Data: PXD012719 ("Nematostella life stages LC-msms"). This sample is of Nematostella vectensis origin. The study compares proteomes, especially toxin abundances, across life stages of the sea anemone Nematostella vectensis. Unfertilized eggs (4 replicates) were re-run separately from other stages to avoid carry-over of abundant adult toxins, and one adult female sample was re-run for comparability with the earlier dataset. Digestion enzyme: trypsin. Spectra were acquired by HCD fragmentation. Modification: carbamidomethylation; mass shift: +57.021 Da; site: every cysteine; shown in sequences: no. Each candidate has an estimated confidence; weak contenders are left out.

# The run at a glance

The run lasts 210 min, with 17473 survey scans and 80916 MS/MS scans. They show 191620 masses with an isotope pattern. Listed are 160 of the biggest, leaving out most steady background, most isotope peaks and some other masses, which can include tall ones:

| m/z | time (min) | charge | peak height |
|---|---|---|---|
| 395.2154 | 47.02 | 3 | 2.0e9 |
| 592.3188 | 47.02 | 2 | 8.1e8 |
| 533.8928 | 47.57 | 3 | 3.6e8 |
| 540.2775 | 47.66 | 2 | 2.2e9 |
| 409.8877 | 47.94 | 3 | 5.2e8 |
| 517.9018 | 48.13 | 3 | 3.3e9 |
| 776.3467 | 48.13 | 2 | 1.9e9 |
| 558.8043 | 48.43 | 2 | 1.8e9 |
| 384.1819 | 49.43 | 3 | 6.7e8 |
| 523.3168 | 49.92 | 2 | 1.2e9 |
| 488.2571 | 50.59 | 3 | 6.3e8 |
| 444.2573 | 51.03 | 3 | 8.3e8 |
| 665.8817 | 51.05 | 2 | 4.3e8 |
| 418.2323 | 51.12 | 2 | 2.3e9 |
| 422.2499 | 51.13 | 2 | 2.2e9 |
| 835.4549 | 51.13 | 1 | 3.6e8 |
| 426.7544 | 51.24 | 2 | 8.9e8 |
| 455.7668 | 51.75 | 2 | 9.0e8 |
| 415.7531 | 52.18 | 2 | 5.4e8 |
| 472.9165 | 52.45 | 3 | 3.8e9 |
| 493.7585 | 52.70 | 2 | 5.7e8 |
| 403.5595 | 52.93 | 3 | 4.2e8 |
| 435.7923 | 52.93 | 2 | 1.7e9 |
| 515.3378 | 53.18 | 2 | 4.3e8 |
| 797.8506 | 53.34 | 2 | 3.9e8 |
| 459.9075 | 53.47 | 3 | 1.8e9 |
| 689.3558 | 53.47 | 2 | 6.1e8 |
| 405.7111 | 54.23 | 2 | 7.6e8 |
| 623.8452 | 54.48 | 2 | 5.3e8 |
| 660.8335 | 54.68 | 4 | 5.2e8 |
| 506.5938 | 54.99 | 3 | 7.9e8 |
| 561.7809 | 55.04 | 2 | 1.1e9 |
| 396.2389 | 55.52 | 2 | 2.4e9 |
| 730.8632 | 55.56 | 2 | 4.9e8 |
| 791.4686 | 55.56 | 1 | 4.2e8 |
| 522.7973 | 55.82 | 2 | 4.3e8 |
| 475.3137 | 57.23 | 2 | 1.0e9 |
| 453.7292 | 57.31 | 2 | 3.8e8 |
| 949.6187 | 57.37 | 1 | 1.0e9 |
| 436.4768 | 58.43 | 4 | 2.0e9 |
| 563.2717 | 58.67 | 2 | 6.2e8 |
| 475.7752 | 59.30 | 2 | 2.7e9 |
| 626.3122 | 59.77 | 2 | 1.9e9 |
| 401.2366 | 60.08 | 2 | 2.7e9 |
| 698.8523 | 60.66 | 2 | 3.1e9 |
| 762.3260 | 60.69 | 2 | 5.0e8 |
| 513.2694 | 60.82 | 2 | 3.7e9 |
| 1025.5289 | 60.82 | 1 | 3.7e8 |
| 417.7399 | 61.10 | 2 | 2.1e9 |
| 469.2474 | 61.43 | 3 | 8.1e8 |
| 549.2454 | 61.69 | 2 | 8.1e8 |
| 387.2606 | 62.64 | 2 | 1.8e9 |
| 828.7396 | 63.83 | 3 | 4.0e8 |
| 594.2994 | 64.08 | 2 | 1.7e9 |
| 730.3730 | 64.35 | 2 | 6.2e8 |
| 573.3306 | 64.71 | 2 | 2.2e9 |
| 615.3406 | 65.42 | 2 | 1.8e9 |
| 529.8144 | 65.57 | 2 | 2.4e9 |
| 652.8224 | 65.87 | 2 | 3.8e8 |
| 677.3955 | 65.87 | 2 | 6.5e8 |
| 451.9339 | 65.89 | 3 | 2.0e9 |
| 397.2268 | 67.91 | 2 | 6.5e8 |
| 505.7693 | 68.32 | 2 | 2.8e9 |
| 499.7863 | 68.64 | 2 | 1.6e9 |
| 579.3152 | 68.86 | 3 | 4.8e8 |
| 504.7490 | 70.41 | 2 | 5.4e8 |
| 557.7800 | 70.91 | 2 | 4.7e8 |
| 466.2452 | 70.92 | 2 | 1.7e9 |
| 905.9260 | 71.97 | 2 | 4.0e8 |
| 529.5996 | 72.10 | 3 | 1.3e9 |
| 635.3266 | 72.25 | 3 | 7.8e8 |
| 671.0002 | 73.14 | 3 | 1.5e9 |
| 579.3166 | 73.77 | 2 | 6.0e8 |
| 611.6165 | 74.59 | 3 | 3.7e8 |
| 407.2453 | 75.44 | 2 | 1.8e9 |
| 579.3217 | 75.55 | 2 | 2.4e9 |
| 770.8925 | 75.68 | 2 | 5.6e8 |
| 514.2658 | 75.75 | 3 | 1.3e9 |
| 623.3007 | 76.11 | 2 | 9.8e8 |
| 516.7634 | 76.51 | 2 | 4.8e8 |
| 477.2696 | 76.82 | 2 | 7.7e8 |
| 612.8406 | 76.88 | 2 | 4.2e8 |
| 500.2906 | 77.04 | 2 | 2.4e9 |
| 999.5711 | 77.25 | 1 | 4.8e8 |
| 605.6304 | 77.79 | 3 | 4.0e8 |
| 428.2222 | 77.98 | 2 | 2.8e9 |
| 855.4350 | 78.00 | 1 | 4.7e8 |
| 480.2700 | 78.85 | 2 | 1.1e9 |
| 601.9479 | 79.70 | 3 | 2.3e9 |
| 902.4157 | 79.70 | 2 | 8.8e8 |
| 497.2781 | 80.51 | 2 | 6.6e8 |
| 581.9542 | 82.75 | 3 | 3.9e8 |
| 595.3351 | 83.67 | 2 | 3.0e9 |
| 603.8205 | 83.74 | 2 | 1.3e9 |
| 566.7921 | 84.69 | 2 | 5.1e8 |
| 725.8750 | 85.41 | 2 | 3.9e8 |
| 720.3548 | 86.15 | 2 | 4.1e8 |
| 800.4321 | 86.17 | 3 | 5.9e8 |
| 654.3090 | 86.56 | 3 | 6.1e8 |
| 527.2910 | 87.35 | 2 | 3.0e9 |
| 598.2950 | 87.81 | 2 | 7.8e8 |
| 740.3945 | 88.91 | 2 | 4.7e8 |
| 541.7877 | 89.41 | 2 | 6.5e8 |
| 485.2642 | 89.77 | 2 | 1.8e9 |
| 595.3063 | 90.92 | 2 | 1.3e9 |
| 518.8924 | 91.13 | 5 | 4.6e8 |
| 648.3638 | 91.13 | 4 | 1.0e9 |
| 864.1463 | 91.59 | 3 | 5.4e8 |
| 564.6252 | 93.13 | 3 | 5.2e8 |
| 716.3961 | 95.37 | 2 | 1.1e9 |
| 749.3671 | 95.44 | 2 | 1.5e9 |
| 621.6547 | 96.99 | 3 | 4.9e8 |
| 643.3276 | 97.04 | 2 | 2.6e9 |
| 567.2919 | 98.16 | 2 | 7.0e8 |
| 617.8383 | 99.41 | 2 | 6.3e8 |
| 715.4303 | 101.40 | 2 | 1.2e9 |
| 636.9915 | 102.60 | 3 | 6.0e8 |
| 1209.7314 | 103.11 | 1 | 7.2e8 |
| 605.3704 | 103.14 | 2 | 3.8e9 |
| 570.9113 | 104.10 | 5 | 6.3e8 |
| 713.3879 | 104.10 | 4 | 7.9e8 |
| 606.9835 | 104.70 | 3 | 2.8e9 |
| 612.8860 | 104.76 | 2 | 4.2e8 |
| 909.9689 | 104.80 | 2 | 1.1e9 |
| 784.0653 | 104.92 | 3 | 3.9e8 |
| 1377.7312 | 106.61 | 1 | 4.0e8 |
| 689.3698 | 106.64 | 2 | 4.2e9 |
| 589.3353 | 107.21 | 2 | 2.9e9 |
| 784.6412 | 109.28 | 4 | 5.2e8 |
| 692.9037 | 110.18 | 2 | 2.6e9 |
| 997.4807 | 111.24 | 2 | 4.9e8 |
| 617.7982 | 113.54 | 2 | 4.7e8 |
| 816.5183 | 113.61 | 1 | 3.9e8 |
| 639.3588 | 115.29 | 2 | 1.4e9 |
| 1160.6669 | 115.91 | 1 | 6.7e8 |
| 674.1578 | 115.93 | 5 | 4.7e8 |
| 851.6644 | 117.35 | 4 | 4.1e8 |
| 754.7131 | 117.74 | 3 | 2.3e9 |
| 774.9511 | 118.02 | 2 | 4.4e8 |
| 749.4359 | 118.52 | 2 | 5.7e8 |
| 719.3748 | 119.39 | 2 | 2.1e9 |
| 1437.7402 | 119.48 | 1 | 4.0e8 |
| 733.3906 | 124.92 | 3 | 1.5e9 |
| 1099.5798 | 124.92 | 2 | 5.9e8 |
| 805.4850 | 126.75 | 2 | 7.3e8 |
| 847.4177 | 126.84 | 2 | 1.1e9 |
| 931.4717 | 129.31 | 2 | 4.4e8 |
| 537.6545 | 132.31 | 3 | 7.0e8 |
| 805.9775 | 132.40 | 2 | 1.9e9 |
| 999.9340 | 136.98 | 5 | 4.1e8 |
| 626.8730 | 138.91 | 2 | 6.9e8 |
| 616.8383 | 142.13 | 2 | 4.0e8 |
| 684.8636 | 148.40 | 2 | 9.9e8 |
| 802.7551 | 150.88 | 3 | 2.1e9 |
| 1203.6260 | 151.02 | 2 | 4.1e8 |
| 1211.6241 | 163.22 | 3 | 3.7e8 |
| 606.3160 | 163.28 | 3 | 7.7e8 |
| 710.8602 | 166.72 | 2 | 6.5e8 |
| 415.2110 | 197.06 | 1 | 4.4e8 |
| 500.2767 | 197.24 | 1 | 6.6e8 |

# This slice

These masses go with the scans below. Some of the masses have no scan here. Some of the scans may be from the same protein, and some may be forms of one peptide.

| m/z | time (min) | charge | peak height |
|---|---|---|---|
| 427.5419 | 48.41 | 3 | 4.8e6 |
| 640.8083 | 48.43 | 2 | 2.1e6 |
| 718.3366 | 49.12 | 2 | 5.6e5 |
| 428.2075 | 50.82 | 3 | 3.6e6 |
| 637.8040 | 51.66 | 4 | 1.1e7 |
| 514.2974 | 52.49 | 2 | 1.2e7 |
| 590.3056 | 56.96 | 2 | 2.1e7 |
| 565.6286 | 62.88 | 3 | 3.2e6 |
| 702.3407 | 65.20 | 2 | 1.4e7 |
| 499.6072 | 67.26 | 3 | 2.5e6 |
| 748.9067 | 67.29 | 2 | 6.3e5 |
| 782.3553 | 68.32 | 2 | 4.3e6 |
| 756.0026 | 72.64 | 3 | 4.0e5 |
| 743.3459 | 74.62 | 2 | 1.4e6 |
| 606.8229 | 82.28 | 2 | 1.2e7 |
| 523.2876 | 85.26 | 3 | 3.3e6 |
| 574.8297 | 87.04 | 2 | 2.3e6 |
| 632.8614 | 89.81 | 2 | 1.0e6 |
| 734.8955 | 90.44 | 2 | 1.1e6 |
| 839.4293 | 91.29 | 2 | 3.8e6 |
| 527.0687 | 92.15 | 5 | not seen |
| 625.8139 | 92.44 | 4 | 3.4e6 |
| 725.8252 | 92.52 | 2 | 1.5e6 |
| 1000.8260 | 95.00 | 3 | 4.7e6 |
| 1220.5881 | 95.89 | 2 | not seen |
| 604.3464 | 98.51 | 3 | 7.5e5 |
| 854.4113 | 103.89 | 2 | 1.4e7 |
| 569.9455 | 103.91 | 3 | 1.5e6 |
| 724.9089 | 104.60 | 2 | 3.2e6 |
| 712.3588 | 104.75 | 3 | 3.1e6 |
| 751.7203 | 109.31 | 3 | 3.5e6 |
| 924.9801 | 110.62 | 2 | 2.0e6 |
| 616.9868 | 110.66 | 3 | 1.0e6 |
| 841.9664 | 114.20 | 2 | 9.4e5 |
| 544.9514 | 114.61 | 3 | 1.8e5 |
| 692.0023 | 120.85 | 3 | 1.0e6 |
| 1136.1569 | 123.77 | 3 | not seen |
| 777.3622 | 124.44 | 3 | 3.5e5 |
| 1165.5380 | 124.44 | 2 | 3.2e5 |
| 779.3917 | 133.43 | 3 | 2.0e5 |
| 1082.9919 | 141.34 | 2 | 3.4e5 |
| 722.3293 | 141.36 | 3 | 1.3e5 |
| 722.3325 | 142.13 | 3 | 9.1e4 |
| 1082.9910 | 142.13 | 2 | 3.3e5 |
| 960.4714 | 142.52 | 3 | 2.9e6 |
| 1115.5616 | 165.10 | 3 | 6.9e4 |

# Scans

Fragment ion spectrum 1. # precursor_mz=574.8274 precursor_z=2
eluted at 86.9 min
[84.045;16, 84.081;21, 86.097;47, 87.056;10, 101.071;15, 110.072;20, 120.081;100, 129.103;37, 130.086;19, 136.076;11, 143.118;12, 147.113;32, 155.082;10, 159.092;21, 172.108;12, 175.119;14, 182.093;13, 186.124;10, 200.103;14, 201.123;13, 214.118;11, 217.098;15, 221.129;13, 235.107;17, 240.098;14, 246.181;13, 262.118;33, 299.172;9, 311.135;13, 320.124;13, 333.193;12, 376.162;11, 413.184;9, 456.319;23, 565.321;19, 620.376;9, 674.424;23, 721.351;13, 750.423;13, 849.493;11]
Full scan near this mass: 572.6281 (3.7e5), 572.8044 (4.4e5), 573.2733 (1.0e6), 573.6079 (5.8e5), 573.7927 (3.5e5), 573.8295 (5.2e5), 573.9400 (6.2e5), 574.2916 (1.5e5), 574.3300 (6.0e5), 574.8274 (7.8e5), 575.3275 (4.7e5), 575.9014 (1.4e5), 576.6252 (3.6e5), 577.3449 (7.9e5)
Candidates, best first:
1. FNNVAFPIVK	0.99
Assigned peaks:
ion	m/z
y1	147.113
y2	246.181
y4	456.319
y6	674.424
b2	262.118
b3	376.162
y1-H2O	129.103
y1-NH3	130.086
int NV-CO	186.124
int NV	214.118
immonium K-NH3	84.081
immonium L/I	86.097
immonium N	87.056
immonium F	120.081

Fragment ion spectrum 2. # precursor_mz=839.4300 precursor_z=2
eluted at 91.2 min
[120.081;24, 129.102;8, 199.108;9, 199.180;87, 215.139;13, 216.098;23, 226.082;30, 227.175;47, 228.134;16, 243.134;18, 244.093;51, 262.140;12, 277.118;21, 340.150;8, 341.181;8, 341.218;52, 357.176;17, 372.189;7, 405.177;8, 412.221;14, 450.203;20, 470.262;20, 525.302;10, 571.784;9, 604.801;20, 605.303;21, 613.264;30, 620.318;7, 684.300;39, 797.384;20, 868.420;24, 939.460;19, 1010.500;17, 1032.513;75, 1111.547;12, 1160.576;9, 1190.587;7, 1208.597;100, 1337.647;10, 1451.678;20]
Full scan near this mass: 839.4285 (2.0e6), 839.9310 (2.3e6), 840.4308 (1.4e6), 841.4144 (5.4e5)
Candidates, best first:
1. IINEPTAAAIAYGMDK	0.99
Assigned peaks:
ion	m/z
y2	262.140
y4	450.203
y5	613.264
y6	684.300
y7	797.384
y8	868.420
y9	939.460
y10	1010.500
y11	1111.547
y12	1208.597
y12²⁺	604.801
y13	1337.647
y14	1451.678
b2	227.175
b3	341.218
b4	470.262
y1-H2O	129.102
y12-H2O	1190.587
a2	199.180
int PT	199.108
int NE-CO	216.098
int NE-H2O	226.082
int IN	228.134
int NE	244.093
int PTAA	341.181
int INE	357.176
int PTAAA	412.221
int PTAAAI	525.302
y12²⁺ isotope	605.303

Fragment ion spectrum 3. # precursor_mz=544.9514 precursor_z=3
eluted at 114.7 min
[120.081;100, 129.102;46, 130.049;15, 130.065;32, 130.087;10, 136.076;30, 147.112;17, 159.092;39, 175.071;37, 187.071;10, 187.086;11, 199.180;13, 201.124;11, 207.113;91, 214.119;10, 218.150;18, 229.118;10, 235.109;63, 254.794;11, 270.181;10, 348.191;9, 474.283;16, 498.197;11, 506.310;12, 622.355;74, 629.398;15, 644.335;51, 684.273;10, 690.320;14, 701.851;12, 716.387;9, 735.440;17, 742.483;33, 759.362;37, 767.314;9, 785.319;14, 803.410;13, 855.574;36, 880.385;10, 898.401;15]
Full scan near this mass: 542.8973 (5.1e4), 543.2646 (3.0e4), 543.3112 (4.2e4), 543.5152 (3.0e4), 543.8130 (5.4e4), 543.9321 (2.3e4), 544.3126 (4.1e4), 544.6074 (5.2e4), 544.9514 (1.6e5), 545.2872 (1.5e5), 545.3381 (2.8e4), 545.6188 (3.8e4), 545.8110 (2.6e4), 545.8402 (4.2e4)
Candidates, best first:
1. DSGTHWTLLSAFVAK	0.99
Assigned peaks:
ion	m/z
y1	147.112
y2	218.150
y6	622.355
y7	735.440
b5	498.197
b6	684.273
b7	785.319
b8	898.401
y1-H2O	129.102
y1-NH3	130.087
y2-NH3	201.124
b7-H2O	767.314
b8-H2O	880.385
a2	175.071
immonium F	120.081
immonium W	159.092

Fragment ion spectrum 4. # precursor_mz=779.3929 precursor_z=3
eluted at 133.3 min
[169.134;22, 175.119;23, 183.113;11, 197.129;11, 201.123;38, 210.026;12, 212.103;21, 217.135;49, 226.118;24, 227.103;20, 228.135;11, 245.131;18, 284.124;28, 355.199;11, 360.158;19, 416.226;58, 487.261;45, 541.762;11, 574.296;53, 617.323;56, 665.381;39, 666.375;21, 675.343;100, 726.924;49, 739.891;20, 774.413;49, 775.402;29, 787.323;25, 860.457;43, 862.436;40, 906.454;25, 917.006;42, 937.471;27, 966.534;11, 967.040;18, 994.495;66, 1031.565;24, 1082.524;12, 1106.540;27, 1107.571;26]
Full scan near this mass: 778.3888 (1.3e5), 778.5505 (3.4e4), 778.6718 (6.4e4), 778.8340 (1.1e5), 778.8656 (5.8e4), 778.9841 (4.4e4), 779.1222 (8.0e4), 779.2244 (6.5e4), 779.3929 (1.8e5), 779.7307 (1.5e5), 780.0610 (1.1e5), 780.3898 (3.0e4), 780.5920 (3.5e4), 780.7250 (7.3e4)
Candidates, best first:
1. IMDESPNPVVFLGYVTSAPGSR	0.99
Assigned peaks:
ion	m/z
y1	175.119
y4	416.226
y5	487.261
y6	574.296
y7	675.343
y8	774.413
y9	937.471
y10	994.495
y11	1107.571
b2	245.131
b3	360.158
b7	787.323
b10	1082.524
a2	217.135
int PV-CO	169.134
int VT-H2O	183.113
int PV	197.129
int VT	201.123
int PN	212.103
int APG	226.118

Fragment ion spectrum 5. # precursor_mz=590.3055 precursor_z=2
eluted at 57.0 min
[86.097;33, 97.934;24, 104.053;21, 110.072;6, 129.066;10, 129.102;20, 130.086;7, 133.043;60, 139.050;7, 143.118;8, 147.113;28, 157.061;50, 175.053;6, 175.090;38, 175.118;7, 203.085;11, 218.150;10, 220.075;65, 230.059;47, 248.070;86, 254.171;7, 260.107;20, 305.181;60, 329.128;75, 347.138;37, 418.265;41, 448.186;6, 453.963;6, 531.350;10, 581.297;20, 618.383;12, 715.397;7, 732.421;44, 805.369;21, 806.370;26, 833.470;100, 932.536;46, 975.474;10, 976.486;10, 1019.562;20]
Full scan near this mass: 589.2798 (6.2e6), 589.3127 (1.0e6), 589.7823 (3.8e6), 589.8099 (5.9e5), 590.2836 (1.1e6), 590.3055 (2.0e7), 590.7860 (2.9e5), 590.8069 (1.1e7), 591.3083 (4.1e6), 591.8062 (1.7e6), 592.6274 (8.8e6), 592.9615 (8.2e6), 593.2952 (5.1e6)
Candidates, best first:
1. CSVTNSIISAK	0.99
Assigned peaks:
ion	m/z
y1	147.113
y2	218.150
y3	305.181
y4	418.265
y5	531.350
y6	618.383
y7	732.421
y8	833.470
y9	932.536
y10	1019.562
b2	248.070
b3	347.138
b4	448.186
y1-H2O	129.102
y1-NH3	130.086
y7-NH3	715.397
b2-H2O	230.059
b3-H2O	329.128
a1	133.043
a2	220.075
parent-H2O²⁺	581.297
immonium L/I	86.097

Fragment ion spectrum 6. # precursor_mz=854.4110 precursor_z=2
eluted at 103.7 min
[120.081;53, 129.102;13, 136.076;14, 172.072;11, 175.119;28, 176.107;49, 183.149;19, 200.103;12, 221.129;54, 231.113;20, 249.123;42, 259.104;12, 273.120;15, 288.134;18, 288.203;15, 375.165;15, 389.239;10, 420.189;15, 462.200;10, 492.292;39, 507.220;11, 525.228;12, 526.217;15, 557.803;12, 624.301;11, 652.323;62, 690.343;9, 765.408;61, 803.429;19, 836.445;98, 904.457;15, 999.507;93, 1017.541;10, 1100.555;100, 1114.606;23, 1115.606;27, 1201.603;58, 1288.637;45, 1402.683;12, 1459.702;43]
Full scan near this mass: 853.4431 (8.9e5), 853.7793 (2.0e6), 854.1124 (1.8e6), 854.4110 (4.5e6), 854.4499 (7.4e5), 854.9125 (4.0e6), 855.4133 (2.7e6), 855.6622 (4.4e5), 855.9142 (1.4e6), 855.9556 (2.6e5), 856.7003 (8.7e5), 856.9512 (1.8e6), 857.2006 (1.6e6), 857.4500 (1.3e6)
Candidates, best first:
1. FTGNSTTYALCGFLR	0.99
Assigned peaks:
ion	m/z
y1	175.119
y2	288.203
y4	492.292
y5	652.323
y6	765.408
y7	836.445
y8	999.507
y9	1100.555
y10	1201.603
y11	1288.637
y12	1402.683
y13	1459.702
b2	249.123
b4	420.189
b5	507.220
b2-H2O	231.113
b3-H2O	288.134
a2	221.129
int GN	172.072
int GNS	259.104
int TGN	273.120
immonium F	120.081
immonium Y	136.076

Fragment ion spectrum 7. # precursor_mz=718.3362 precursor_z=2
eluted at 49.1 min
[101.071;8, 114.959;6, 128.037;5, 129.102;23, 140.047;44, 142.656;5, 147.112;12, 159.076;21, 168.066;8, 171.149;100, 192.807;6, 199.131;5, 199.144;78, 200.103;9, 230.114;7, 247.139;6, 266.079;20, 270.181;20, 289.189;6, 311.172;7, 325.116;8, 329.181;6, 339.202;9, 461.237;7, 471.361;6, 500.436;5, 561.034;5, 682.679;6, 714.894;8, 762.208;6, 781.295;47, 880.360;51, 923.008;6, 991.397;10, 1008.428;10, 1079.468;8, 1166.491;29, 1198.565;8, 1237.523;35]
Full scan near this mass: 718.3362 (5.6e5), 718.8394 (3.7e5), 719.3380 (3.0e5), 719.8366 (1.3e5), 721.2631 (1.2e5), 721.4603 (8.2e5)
Candidates, best first:
1. VVASAQVCCGDAAK	0.99
Assigned peaks:
ion	m/z
y1	147.112
y3	289.189
y5	461.237
y7	781.295
y8	880.360
y9	1008.428
y10	1079.468
y11	1166.491
y12	1237.523
b2	199.144
b3	270.181
y1-H2O	129.102
y9-NH3	991.397
b4-H2O	339.202
a2	171.149
int AS	159.076
int AQ	200.103
int ASA	230.114
int VASA	329.181
immonium Q	101.071

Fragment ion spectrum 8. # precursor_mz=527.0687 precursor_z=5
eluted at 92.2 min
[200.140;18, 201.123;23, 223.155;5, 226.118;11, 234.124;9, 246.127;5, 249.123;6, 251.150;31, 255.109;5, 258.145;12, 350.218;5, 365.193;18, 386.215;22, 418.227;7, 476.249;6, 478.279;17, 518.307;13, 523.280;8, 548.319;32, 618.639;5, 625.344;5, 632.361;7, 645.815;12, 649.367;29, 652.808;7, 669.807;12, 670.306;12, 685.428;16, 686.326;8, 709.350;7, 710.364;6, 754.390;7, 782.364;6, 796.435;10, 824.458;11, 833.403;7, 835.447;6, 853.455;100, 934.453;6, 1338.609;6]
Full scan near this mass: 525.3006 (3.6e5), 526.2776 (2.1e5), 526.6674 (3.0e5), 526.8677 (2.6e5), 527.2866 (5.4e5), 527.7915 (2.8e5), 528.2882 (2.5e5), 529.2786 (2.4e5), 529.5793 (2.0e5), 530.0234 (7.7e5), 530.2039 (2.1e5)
Candidates, best first:
1. LHNIFELAKPQPCFTFYHPNR selected as M+2	0.99
Assigned peaks:
ion	m/z
y3	386.215
y4	523.280
y6	833.403
y7	934.453
y10	1338.609
y10²⁺	669.807
y12²⁺	782.364
b2	251.150
b3	365.193
b4	478.279
b5	625.344
b6	754.390
a2	223.155
y10²⁺ isotope	670.306

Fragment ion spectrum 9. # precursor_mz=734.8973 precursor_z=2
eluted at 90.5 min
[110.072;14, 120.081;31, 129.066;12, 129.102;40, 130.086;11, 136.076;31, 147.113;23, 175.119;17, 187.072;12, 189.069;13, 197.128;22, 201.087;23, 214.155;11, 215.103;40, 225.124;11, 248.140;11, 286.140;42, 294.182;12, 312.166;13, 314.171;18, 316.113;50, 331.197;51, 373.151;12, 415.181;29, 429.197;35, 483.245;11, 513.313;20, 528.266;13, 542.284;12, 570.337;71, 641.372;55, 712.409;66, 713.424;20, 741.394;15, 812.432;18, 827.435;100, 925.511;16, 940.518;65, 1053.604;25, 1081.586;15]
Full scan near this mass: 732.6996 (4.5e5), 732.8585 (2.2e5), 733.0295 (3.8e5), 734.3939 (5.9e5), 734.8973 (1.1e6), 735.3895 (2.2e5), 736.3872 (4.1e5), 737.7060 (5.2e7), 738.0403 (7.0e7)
Candidates, best first: unassigned

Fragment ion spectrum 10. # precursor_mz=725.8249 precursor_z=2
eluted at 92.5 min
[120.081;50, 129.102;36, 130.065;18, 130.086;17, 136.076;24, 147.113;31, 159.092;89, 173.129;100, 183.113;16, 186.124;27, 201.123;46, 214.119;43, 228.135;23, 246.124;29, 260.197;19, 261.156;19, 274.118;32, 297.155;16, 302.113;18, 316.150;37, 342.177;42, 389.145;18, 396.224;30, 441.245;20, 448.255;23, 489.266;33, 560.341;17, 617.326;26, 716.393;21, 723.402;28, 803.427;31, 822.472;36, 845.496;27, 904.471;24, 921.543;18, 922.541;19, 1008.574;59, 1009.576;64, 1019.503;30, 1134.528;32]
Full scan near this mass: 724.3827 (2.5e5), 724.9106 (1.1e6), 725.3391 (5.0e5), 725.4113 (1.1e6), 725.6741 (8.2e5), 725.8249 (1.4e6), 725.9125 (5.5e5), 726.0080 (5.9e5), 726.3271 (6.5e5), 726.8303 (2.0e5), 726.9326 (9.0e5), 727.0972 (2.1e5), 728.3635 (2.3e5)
Candidates, best first:
1. (+43.01)-SWDDTSVQNDLK	0.85
Assigned peaks:
ion	m/z
y1	147.113
y2	260.197
y4	489.266
y5	617.326
y6	716.393
y7	803.427
y8	904.471
y9	1019.503
y10	1134.528
y1-H2O	129.102
y1-NH3	130.086
int VQN	342.177
immonium W	159.092

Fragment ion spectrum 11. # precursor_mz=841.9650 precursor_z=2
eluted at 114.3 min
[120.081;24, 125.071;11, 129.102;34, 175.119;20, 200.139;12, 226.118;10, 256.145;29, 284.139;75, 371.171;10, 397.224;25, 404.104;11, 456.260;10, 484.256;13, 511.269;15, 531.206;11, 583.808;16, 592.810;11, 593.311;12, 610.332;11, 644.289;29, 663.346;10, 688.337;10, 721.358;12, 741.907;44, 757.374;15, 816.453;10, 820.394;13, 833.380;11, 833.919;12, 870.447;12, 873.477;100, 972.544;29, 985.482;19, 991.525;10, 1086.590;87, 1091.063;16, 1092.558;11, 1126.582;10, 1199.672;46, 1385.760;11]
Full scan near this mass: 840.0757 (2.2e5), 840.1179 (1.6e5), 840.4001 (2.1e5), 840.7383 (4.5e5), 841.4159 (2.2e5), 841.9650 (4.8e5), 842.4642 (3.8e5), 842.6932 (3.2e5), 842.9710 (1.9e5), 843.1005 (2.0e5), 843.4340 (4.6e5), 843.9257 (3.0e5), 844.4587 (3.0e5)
Candidates, best first:
1. ISPWINVGSLNEVVR	0.99
Assigned peaks:
ion	m/z
y1	175.119
y7	816.453
y8	873.477
y9	972.544
y10	1086.590
y11	1199.672
y12	1385.760
y13²⁺	741.907
b4	484.256
a4	456.260
int PW-CO	256.145
int PW	284.139
int SPW	371.171
int PWI	397.224
int PWIN	511.269
int PWINV	610.332

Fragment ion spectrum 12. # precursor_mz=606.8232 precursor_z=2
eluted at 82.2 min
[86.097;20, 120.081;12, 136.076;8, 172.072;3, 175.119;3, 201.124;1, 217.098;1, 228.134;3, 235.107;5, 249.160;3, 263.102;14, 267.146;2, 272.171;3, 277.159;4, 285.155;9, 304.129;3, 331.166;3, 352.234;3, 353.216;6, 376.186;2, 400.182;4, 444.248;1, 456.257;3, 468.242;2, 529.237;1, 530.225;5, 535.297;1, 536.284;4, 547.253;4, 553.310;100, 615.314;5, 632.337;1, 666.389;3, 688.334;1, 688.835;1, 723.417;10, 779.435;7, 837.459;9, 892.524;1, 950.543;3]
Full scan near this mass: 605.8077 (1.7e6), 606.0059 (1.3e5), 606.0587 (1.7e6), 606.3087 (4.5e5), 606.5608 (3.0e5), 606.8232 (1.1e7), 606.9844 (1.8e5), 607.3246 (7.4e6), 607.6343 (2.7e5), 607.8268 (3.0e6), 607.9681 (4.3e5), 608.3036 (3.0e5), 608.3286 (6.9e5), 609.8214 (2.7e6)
Candidates, best first:
1. FDLNGIPP(+15.99)APR	0.65
Assigned peaks:
ion	m/z
y1	175.119
y2	272.171
y4	456.257
y5	553.310
y5²⁺	277.159
y6	666.389
y7	723.417
y8	837.459
y9	950.543
b2	263.102
b3	376.186
b5	547.253
y5-NH3	536.284
b5-H2O	529.237
b5-NH3	530.225
a2	235.107
int NG	172.072
int LN	228.134
int LNG	285.155
int DLNG	400.182
immonium L/I	86.097
immonium F	120.081

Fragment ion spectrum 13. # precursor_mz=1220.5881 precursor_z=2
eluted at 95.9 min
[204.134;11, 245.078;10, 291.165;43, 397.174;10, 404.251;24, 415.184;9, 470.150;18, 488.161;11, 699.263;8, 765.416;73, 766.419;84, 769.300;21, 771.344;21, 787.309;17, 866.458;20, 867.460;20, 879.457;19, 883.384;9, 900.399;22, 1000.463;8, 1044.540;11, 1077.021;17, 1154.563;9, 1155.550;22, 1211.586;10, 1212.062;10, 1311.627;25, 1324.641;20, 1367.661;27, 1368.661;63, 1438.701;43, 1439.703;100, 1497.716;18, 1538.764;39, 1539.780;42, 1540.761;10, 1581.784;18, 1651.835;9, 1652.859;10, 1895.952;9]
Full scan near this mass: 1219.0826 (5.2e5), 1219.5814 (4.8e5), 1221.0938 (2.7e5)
Candidates, best first:
1. WTAWSNLGSISKDDAQEQYIK	0.90
Assigned peaks:
ion	m/z
y7	879.457
y11	1324.641
y14	1581.784
y17	1895.952
y19²⁺	1077.021
b18-H2O²⁺	1000.463
parent-H2O²⁺	1211.586
parent-NH3²⁺	1212.062

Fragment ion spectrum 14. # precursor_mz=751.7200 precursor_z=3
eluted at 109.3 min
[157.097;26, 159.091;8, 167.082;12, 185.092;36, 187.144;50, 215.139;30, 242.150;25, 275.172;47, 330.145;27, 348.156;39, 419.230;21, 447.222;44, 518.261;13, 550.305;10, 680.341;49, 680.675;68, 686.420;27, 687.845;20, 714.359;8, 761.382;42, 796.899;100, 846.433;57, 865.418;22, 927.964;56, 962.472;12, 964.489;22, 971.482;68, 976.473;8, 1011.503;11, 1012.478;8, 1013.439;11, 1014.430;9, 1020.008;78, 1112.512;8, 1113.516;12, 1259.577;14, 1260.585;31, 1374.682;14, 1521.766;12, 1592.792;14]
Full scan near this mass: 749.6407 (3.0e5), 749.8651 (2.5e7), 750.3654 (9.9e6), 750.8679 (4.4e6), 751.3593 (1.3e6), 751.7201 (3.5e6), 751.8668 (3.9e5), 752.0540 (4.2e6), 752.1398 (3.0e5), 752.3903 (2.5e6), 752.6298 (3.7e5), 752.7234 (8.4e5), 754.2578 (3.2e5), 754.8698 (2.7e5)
Candidates, best first:
1. ITPSYVAFTEEGERLIGDGAK	0.90
Assigned peaks:
ion	m/z
y3	275.172
y5	447.222
y13	1374.682
y13²⁺	687.845
y14	1521.766
y14²⁺	761.382
y15	1592.792
y15²⁺	796.899
y16²⁺	846.433
y17²⁺	927.964
y18²⁺	971.482
y19²⁺	1020.008
y19³⁺	680.341
b2	215.139
y18-H2O²⁺	962.472
y19-NH3²⁺	1011.503
a2	187.144
int PS-CO	157.097
int PS-H2O	167.082
int PS	185.092
int PSY-H2O	330.145
int PSY	348.156
int VAFT	419.230
int PSYVA	518.261
y19³⁺ isotope	680.675

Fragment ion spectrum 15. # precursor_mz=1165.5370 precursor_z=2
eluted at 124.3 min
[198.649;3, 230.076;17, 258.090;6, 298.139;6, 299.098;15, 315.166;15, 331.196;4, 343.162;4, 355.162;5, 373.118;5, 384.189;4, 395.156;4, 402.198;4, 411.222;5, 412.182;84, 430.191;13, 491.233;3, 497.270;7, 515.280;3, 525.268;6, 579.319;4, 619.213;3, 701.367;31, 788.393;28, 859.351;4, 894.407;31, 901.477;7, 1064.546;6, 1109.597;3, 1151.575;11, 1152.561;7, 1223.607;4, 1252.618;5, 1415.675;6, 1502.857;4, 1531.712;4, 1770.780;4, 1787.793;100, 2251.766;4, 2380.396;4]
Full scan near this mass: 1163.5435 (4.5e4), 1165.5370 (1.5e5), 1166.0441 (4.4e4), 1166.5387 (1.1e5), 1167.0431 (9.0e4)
Candidates, best first:
1. DGGISIPCDYTSYLSPLCSPK	0.99
Assigned peaks:
ion	m/z
y3	331.196
y4	491.233
y6	701.367
y7	788.393
y8	901.477
y9	1064.546
y10	1151.575
y11	1252.618
y12	1415.675
y15	1787.793
y15²⁺	894.407
b3	230.076
b4	343.162
b5	430.191
y15-NH3	1770.780
b5-H2O	412.182
b6-H2O	525.268
a4	315.166
a5	402.198
int PC	258.090
int PCD	373.118

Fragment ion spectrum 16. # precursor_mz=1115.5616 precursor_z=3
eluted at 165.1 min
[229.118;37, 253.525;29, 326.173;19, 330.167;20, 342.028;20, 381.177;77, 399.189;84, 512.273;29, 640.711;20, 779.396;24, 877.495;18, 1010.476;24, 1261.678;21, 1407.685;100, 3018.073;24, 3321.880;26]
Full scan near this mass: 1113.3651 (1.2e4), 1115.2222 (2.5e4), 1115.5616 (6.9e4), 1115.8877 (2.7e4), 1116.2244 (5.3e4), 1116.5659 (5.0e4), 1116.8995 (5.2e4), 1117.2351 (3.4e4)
Candidates, best first:
1. DLTSIPDLVVALGSASQSGFDFICAPICHPR selected as M+1	0.60
Assigned peaks:
ion	m/z
y6	779.396
y26²⁺	1407.685
b2	229.118
b3	330.167
b4-H2O	399.189
b5-H2O	512.273
int IPD	326.173

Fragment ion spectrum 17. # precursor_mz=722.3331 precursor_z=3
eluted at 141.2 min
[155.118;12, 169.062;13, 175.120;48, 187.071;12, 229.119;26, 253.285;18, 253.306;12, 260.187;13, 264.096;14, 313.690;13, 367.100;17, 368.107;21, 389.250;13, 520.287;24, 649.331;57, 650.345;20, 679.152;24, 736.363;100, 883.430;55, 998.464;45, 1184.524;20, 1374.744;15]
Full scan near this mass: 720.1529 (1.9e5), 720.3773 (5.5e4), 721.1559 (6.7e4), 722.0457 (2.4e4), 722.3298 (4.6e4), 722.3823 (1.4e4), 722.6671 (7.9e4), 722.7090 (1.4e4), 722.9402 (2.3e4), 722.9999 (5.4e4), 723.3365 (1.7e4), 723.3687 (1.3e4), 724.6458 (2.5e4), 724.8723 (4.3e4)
Candidates, best first:
1. VEIESFFEGEDFSEMLTR	0.99
Assigned peaks:
ion	m/z
y1	175.120
y3	389.250
y4	520.287
y5	649.331
y6	736.363
y7	883.430
y8	998.464
y10	1184.524
b2	229.119
int EG-H2O	169.062
int EG	187.071

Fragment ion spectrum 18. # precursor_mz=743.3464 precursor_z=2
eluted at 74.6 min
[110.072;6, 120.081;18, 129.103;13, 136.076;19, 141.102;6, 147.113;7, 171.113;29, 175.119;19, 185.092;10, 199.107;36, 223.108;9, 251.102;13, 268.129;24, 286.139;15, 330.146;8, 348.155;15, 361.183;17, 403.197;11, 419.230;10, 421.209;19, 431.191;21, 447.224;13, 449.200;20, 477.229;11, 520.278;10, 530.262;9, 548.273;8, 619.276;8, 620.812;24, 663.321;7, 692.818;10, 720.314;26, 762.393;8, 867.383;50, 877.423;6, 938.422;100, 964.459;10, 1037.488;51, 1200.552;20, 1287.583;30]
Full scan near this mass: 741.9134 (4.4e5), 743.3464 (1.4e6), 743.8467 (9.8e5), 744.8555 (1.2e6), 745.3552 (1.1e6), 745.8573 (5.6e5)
Candidates, best first:
1. TPSYVAFTEEGER	0.99
Assigned peaks:
ion	m/z
y1	175.119
y3	361.183
y6	720.314
y7	867.383
y8	938.422
y9	1037.488
y10	1200.552
y11	1287.583
y12²⁺	692.818
b2	199.107
b3	286.139
b4	449.200
b5	548.273
b3-H2O	268.129
b4-H2O	431.191
b5-H2O	530.262
a2	171.113
a4	421.209
a5	520.278
int PS	185.092
int SY-CO	223.108
int SY	251.102
int PSY-H2O	330.146
int PSY	348.155
int VAFT	419.230
int PSYV	447.224
immonium F	120.081
immonium Y	136.076

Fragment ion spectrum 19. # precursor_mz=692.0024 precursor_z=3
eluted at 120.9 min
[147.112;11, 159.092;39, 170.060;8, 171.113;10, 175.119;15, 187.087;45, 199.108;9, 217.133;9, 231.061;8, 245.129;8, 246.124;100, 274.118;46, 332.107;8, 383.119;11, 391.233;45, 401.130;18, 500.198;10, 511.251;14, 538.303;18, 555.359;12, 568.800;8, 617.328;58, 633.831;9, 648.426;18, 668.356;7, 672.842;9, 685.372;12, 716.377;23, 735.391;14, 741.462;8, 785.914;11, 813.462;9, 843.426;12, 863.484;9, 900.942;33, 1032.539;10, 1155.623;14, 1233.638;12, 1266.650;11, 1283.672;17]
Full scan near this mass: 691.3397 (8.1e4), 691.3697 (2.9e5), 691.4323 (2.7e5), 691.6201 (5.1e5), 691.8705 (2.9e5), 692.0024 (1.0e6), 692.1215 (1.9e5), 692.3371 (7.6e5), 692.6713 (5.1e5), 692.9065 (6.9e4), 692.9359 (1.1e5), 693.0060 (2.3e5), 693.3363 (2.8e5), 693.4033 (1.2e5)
Candidates, best first:
1. SWDDTSVQNDLKFFPFK	0.99
Assigned peaks:
ion	m/z
y1	147.112
y3	391.233
y4	538.303
y5	685.372
y6	813.462
y9	1155.623
y10	1283.672
y12²⁺	735.391
y13²⁺	785.914
y14²⁺	843.426
y15²⁺	900.942
b2	274.118
y10-NH3	1266.650
y10-NH3²⁺	633.831
a2	246.124
int FP-CO	217.133
int DD	231.061
int FP	245.129
int DDT	332.107
immonium W	159.092

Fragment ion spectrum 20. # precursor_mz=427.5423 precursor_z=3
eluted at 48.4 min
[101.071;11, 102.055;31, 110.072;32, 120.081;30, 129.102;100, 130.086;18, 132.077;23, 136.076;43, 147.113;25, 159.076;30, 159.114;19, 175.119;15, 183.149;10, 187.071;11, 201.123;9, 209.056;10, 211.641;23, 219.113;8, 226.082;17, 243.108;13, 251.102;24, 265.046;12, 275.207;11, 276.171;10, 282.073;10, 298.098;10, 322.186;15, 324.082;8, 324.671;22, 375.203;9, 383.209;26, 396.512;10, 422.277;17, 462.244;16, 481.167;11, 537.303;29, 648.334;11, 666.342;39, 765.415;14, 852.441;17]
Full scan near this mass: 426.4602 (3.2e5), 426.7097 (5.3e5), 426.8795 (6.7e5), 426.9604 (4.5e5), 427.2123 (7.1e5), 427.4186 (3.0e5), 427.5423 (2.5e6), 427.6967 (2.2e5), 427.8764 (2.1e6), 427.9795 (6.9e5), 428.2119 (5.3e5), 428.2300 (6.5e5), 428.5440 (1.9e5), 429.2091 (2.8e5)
Candidates, best first:
1. NQDASVEDFKK	0.99
Assigned peaks:
ion	m/z
y1	147.113
y2	275.207
y3	422.277
y3²⁺	211.641
y4	537.303
y5	666.342
y6	765.415
y6²⁺	383.209
y7	852.441
y8²⁺	462.244
b2	243.108
y1-H2O	129.102
y1-NH3	130.086
y5-H2O	648.334
y5-H2O²⁺	324.671
b2-NH3	226.082
int AS	159.076
int DA	187.071
int FK	276.171
immonium Q	101.071
immonium E	102.055
immonium F	120.081

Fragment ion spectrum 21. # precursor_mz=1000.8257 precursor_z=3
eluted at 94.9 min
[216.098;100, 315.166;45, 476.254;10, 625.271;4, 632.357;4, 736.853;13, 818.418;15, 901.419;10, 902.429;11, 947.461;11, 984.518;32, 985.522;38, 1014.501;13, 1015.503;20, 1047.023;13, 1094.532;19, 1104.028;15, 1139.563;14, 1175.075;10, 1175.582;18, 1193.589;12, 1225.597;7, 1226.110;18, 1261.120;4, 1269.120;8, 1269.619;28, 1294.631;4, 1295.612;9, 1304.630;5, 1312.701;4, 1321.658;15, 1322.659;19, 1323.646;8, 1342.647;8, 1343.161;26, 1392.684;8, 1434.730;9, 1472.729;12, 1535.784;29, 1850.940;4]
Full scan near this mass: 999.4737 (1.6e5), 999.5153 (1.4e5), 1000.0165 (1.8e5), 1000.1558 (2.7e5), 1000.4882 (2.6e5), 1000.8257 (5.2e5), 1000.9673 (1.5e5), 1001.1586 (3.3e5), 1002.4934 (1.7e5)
Candidates, best first:
1. SQVFSTAADNQNTVTIQVFEGERPMTK selected as M+2	0.98
Assigned peaks:
ion	m/z
y4	476.254
y5	632.357
y7	818.418
y8	947.461
y9	1094.532
y10	1193.589
y11	1321.658
y12	1434.730
y13	1535.784
y19²⁺	1104.028
y20²⁺	1139.563
y21²⁺	1175.075
y22²⁺	1225.597
y23²⁺	1269.120
y24²⁺	1342.647
b2	216.098
b3	315.166
y10-H2O	1175.582
y11-NH3	1304.630
y23²⁺ isotope	1269.619
y11 isotope	1322.659
y24²⁺ isotope	1343.161

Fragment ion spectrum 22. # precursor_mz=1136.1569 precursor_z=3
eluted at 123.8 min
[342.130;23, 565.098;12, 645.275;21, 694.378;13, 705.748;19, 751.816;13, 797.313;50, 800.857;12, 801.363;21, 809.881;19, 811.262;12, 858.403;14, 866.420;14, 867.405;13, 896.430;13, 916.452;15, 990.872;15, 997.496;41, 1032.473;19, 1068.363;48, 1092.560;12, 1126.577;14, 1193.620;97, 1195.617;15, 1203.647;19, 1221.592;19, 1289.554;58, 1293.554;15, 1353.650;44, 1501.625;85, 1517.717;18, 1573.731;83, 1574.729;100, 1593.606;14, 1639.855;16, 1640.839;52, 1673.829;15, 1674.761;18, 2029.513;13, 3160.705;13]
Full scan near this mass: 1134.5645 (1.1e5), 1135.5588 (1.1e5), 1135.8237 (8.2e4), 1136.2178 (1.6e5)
Candidates, best first:
1. DRDDNECYPEDLAVLVPDPCPETTYYMK selected as M+1	0.60
Assigned peaks:
ion	m/z
y8	1032.473
y10	1289.554
y10²⁺	645.275
y12	1501.625
y13²⁺	800.857
b8	1068.363
b13	1593.606
b13²⁺	797.313
int PED	342.130
y13²⁺ isotope	801.363

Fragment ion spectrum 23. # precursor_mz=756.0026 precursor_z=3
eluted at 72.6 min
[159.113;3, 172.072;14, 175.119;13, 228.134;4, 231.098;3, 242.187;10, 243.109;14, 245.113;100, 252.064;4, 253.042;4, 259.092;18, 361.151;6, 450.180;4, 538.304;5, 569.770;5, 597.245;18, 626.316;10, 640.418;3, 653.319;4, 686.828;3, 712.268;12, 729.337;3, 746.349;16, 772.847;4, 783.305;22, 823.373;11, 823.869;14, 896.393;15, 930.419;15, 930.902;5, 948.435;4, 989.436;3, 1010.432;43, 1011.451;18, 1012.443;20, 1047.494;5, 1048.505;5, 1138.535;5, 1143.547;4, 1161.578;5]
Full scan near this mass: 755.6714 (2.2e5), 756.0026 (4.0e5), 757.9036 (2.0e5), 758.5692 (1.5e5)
Candidates, best first:
1. GNAYDVTSGKECCGLDYVTR selected as M+1	0.90
Assigned peaks:
ion	m/z
y1	175.119
y4	538.304
y5	653.319
y12²⁺	729.337
y13²⁺	772.847
y14²⁺	823.373
y16²⁺	930.419
b2	172.072
b3	243.109
y14²⁺ isotope	823.869

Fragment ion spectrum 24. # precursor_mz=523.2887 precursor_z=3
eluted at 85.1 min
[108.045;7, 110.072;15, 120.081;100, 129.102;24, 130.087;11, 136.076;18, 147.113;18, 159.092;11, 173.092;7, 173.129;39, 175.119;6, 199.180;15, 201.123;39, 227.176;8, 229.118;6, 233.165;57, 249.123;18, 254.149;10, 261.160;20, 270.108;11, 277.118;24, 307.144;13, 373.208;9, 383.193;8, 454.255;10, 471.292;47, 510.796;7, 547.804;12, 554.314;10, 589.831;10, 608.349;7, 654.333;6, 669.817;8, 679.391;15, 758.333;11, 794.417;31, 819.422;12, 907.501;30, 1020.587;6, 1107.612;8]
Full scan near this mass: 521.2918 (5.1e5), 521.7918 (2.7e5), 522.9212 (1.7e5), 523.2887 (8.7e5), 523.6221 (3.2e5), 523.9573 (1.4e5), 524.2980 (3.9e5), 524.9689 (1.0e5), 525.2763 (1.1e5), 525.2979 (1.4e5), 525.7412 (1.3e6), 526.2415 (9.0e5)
Candidates, best first: no reliable match

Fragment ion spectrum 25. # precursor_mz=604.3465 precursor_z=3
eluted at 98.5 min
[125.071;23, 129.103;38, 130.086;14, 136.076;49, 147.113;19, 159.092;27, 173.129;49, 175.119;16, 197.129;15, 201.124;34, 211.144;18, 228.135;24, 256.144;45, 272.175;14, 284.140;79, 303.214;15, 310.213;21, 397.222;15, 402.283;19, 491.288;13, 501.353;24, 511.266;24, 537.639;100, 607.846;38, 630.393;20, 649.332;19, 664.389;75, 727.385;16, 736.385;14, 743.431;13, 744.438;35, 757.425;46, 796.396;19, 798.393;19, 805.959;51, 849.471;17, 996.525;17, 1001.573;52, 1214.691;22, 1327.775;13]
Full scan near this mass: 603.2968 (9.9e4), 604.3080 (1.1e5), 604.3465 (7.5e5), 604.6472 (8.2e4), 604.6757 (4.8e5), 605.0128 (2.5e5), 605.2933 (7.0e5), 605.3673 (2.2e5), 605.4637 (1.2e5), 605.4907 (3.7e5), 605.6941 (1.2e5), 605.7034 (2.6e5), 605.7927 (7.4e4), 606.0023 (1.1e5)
Compared with scan 11, this peptide measures about 128.10 Da heavier. Moved by the same mass, divided by the ion's charge: scan 11's y1 to 303.214 (y2 here), y8 to 1001.573 (y9 here), y10 to 1214.691 (y11 here), y11 to 1327.775 (y12 here), y13²⁺ to 805.959 (y14²⁺ here).
Candidates, best first:
1. ISPWINVGSLNEVVRK	0.99
Assigned peaks:
ion	m/z
y1	147.113
y2	303.214
y3	402.283
y4	501.353
y5	630.393
y6	744.438
y9	1001.573
y11	1214.691
y11²⁺	607.846
y12	1327.775
y12²⁺	664.389
y13²⁺	757.425
y14²⁺	805.959
y14³⁺	537.639
y15²⁺	849.471
b2	201.124
y1-H2O	129.103
y1-NH3	130.086
a2	173.129
int IN	228.135
int PW-CO	256.144
int PW	284.140
int PWI	397.222
int PWIN	511.266
immonium W	159.092

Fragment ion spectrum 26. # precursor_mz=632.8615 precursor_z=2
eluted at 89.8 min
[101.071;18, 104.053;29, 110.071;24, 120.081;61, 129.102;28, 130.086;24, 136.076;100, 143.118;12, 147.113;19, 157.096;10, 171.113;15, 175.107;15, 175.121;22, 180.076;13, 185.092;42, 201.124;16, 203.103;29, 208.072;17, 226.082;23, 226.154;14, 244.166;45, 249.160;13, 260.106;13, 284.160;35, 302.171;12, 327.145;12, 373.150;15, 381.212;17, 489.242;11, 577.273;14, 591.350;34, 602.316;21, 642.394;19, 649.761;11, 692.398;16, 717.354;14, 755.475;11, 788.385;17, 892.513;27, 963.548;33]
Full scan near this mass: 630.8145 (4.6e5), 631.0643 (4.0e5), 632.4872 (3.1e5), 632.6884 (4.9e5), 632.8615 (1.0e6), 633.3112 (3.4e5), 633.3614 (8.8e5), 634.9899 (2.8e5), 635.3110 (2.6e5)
Candidates, best first:
1. TTVASLTPISFK	0.99
Assigned peaks:
ion	m/z
y1	147.113
y3	381.212
y5	591.350
y6	692.398
y8	892.513
y9	963.548
b2	203.103
b3	302.171
y1-H2O	129.102
y1-NH3	130.086
b2-H2O	185.092
b3-H2O	284.160
a2	175.107
immonium F	120.081

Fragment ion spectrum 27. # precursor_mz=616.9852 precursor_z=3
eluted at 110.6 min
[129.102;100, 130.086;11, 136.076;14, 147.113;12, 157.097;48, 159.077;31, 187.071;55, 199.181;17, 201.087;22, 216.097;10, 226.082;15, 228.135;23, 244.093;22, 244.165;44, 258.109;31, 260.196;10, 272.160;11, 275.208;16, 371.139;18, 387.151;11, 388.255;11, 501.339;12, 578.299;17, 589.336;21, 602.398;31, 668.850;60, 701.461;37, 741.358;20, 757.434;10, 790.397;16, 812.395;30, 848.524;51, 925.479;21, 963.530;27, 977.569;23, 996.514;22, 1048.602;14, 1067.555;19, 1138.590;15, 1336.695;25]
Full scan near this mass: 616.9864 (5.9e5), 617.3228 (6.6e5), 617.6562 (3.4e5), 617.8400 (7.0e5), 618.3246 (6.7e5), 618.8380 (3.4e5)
Candidates, best first:
1. (+43.01)-IINEPTAAAIAYGMDKK	0.90
Assigned peaks:
ion	m/z
y1	147.113
y2	275.208
y5	578.299
y6	741.358
y7	812.395
y8	925.479
y9	996.514
y10	1067.555
y11	1138.590
y13	1336.695
y13²⁺	668.850
y15²⁺	790.397
b1	157.097
y1-NH3	130.086
a1	129.102
int NE-CO	216.097
int NE-H2O	226.082
int IN	228.135
int NE	244.093
immonium Y	136.076

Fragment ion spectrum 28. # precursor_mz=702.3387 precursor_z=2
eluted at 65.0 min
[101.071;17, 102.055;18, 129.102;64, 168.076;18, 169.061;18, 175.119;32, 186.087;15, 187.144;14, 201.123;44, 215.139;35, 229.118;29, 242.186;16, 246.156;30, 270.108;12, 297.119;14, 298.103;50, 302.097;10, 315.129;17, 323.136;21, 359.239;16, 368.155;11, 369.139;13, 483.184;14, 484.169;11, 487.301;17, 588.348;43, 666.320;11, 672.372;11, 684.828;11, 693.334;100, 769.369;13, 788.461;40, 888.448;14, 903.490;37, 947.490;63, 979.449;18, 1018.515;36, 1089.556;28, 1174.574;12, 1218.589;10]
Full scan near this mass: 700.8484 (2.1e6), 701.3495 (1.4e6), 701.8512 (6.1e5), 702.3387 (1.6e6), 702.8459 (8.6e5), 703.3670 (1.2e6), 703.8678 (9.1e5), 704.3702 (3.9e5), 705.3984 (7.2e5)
Candidates, best first:
1. QGEADDSLTQIAR	0.99
Assigned peaks:
ion	m/z
y1	175.119
y2	246.156
y3	359.239
y4	487.301
y5	588.348
y7	788.461
y8	903.490
y9	1018.515
y10	1089.556
y11	1218.589
b2	186.087
b3	315.129
b2-H2O	168.076
b2-NH3	169.061
b3-H2O	297.119
b3-NH3	298.103
b4-H2O	368.155
b4-NH3	369.139
b5-H2O	483.184
b5-NH3	484.169
a1	101.071
parent-H2O²⁺	693.334
int LT-CO	187.144
int SL	201.123
int LT	215.139
int ADD	302.097
immonium E	102.055

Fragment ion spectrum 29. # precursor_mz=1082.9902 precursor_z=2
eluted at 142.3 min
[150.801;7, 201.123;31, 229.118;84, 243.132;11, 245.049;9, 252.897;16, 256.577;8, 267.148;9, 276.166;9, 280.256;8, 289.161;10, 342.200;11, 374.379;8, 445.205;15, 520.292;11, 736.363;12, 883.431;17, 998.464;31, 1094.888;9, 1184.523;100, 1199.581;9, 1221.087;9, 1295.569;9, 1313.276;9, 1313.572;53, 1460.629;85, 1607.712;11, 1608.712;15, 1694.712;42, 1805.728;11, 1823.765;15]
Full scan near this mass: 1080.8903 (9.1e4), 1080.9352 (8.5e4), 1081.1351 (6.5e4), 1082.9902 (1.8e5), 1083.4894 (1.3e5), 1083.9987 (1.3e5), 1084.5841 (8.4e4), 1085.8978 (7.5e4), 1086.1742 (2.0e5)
The same neutral mass as scan 17, in a different charge state. Recurring here: scan 17's b2, y4, y6, y7, y8 and y10.
Candidates, best first:
1. VEIESFFEGEDFSEMLTR	0.99
Assigned peaks:
ion	m/z
y2	276.166
y4	520.292
y6	736.363
y7	883.431
y8	998.464
y10	1184.523
y11	1313.572
y12	1460.629
y13	1607.712
y14	1694.712
y15	1823.765
b2	229.118
b3	342.200
y11-H2O	1295.569
a2	201.123
int EI	243.132
y13 isotope	1608.712

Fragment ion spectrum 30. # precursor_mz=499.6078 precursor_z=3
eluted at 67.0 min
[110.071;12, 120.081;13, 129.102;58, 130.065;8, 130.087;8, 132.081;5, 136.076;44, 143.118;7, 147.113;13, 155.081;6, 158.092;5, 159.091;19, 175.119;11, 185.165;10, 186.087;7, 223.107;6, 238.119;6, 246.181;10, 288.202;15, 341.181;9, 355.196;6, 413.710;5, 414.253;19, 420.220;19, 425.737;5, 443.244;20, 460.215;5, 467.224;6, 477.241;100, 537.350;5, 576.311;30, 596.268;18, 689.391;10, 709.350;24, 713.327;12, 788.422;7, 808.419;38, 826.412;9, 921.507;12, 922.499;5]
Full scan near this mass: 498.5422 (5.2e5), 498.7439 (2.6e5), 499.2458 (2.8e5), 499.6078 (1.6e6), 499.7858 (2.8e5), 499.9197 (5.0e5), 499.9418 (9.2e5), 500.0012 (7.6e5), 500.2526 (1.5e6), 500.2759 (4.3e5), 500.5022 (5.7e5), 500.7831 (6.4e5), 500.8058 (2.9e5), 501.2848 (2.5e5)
Candidates, best first:
1. SEIHEIVLVGGSTR	0.99
Assigned peaks:
ion	m/z
y1	175.119
y4	420.220
y5	477.241
y6	576.311
y7	689.391
b4	467.224
b5	596.268
b6	709.350
b7	808.419
b8	921.507
y1-NH3	158.092
y5-NH3	460.215
immonium H	110.071

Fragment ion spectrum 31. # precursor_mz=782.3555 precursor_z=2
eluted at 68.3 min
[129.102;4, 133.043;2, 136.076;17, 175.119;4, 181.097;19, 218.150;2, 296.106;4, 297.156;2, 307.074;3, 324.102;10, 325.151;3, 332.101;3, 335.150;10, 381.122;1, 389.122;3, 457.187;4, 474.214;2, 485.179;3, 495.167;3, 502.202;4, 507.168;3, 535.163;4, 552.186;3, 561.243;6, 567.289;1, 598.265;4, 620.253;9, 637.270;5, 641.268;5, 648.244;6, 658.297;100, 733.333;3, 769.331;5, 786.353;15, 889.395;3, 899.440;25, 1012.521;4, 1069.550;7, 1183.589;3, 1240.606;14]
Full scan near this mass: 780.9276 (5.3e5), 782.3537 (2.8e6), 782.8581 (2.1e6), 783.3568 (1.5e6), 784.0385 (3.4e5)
Candidates, best first:
1. YCGNGILQPPECR	0.75
Assigned peaks:
ion	m/z
y1	175.119
y2	335.150
y4	561.243
y5	658.297
y6	786.353
y7	899.440
y8	1012.521
y9	1069.550
y10	1183.589
y11	1240.606
b2	324.102
b3	381.122
b4	495.167
b5	552.186
y5-NH3	641.268
y6-NH3	769.331
b5-NH3	535.163
b6-NH3	648.244
b8-NH3	889.395
a2	296.106
int CGN	332.101
int CGNG	389.122
immonium C(cam)	133.043
immonium Y	136.076

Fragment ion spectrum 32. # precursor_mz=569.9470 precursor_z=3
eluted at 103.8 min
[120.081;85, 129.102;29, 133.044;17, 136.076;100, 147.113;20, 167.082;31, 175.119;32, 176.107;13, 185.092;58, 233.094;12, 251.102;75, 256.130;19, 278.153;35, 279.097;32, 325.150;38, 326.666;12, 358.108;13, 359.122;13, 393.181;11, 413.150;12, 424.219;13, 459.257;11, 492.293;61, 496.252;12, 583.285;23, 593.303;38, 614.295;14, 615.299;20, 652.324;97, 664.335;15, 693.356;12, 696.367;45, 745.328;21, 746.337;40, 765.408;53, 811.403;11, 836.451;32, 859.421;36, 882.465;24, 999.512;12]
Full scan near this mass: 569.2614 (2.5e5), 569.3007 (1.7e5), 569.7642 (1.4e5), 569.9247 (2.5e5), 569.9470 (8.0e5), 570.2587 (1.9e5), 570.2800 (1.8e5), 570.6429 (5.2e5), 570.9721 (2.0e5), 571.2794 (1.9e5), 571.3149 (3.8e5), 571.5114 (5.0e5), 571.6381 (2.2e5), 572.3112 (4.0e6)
Same neutral mass as scan 6, at another charge and at about the same time. The peaks in common include that scan's y1, y4, y5, y6, y7 and y8.
Candidates, best first:
1. FTGNSTTYALCGFLR	0.90
Assigned peaks:
ion	m/z
y1	175.119
y4	492.293
y5	652.324
y5²⁺	326.666
y6	765.408
y7	836.451
y8	999.512
a3	278.153
immonium F	120.081
immonium C(cam)	133.044
immonium Y	136.076

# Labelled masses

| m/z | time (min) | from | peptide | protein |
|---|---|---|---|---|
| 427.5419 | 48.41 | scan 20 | NQDASVEDFKK | Endoplasmic reticulum chaperone BIP (A7SSL5) |
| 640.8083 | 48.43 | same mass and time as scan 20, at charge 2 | NQDASVEDFKK | Endoplasmic reticulum chaperone BIP (A7SSL5) |
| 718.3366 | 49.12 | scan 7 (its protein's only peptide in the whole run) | VVASAQVCCGDAAK | Fibronectin type-III domain-containing protein (A7RNY4) (rests on one peptide) |
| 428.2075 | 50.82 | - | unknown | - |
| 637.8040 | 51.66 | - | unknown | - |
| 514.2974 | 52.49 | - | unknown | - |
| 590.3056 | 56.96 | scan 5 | CSVTNSIISAK | 40S ribosomal protein S21 (A7S8Q0) |
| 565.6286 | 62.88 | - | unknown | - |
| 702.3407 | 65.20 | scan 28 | QGEADDSLTQIAR | 40S ribosomal protein S21 (A7S8Q0) |
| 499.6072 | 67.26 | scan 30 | SEIHEIVLVGGSTR | Endoplasmic reticulum chaperone BIP (A7SSL5) |
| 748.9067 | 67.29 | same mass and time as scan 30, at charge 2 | SEIHEIVLVGGSTR | Endoplasmic reticulum chaperone BIP (A7SSL5) |
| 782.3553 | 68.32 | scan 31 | YCGNGILQPPECR (uncertain) | - |
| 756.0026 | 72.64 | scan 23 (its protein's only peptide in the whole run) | GNAYDVTSGKECCGLDYVTR selected as M+1 | Fibronectin type-III domain-containing protein (A7RNY4) (rests on one peptide) |
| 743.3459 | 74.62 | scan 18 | TPSYVAFTEEGER | Endoplasmic reticulum chaperone BIP (A7SSL5) |
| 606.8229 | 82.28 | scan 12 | FDLNGIPP(+15.99)APR (uncertain) | Endoplasmic reticulum chaperone BIP (A7SSL5), if the peptide is right |
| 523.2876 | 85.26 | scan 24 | unknown | - |
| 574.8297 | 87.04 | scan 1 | FNNVAFPIVK | PGAP2-interacting protein (A7RKW4) |
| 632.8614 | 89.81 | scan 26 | TTVASLTPISFK | PKD domain-containing protein (A7SK47) |
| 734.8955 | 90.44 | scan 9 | unknown | - |
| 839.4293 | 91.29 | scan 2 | IINEPTAAAIAYGMDK | Endoplasmic reticulum chaperone BIP (A7SSL5) |
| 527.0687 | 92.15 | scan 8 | LHNIFELAKPQPCFTFYHPNR selected as M+2 | Protein arginine N-methyltransferase (A7S3Y9) |
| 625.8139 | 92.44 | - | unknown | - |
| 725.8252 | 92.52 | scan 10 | (+43.01)-SWDDTSVQNDLK | Endoplasmic reticulum chaperone BIP (A7SSL5) |
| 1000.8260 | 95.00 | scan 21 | SQVFSTAADNQNTVTIQVFEGERPMTK selected as M+2 | Endoplasmic reticulum chaperone BIP (A7SSL5) |
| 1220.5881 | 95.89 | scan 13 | WTAWSNLGSISKDDAQEQYIK | Delta(3),Delta(2)-enoyl-CoA isomerase (A7SWU2) |
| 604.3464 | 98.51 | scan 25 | ISPWINVGSLNEVVRK | Protein arginine N-methyltransferase (A7S3Y9) |
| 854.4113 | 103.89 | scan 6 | FTGNSTTYALCGFLR | 40S ribosomal protein S21 (A7S8Q0) |
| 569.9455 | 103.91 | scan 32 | FTGNSTTYALCGFLR | 40S ribosomal protein S21 (A7S8Q0) |
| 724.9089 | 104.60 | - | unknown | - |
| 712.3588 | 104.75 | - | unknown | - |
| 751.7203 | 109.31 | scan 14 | ITPSYVAFTEEGERLIGDGAK | Endoplasmic reticulum chaperone BIP (A7SSL5) |
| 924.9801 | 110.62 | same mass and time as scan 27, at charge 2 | (+43.01)-IINEPTAAAIAYGMDKK | Endoplasmic reticulum chaperone BIP (A7SSL5) |
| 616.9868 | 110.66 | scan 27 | (+43.01)-IINEPTAAAIAYGMDKK | Endoplasmic reticulum chaperone BIP (A7SSL5) |
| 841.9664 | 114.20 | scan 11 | ISPWINVGSLNEVVR | Protein arginine N-methyltransferase (A7S3Y9) |
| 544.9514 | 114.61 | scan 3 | DSGTHWTLLSAFVAK | PKD domain-containing protein (A7SK47) |
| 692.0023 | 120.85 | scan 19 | SWDDTSVQNDLKFFPFK | Endoplasmic reticulum chaperone BIP (A7SSL5) |
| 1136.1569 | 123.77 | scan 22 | DRDDNECYPEDLAVLVPDPCPETTYYMK selected as M+1 (uncertain) | PKD domain-containing protein (A7SK47), if the peptide is right |
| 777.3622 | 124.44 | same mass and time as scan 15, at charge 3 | DGGISIPCDYTSYLSPLCSPK | Protein arginine N-methyltransferase (A7S3Y9) |
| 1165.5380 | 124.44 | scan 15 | DGGISIPCDYTSYLSPLCSPK | Protein arginine N-methyltransferase (A7S3Y9) |
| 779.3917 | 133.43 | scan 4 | IMDESPNPVVFLGYVTSAPGSR | PGAP2-interacting protein (A7RKW4) |
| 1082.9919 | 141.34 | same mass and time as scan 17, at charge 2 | VEIESFFEGEDFSEMLTR | Endoplasmic reticulum chaperone BIP (A7SSL5) |
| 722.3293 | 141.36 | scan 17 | VEIESFFEGEDFSEMLTR | Endoplasmic reticulum chaperone BIP (A7SSL5) |
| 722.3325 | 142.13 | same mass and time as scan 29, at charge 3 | VEIESFFEGEDFSEMLTR | Endoplasmic reticulum chaperone BIP (A7SSL5) |
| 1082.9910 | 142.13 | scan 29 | VEIESFFEGEDFSEMLTR | Endoplasmic reticulum chaperone BIP (A7SSL5) |
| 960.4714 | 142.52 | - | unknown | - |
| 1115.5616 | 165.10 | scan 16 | DLTSIPDLVVALGSASQSGFDFICAPICHPR selected as M+1 (uncertain) | Protein arginine N-methyltransferase (A7S3Y9), if the peptide is right |

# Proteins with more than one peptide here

- Scans 1 and 4: 2 peptides of PGAP2-interacting protein (NEMVEDRAFT_v1g179127, A7RKW4). These scans cover residues 106-115 and 301-322 of its 433 residues.
- Scans 2, 10, 14, 17, 18, 19, 20, 21, 27, 29 and 30: 10 peptides of Endoplasmic reticulum chaperone BIP (NEMVEDRAFT_v1g216823, A7SSL5). These scans cover residues 66-86, 107-123, 202-218, 311-328, 358-371, 452-478 and 612-622 of its 669 residues. Scan 12 may belong here too.
- Scans 3 and 26: 2 peptides of PKD domain-containing protein (NEMVEDRAFT_v1g245806, A7SK47). These scans cover residues 230-244 and 736-747 of its 1145 residues. Scan 22 may belong here too.
- Scans 5, 6, 28 and 32: 3 peptides of 40S ribosomal protein S21 (NEMVEDRAFT_v1g109201, A7S8Q0). These scans cover residues 17-27, 45-59 and 61-73 of its 80 residues.
- Scans 7 and 23: 2 peptides of Fibronectin type-III domain-containing protein (NEMVEDRAFT_v1g59990, A7RNY4). These scans cover residues 274-307 of its 2044 residues.
- Scans 8, 11, 15 and 25: 4 peptides of Protein arginine N-methyltransferase (NEMVEDRAFT_v1g166119, A7S3Y9). These scans cover residues 78-93, 397-417 and 445-465 of its 575 residues. Scan 16 may belong here too.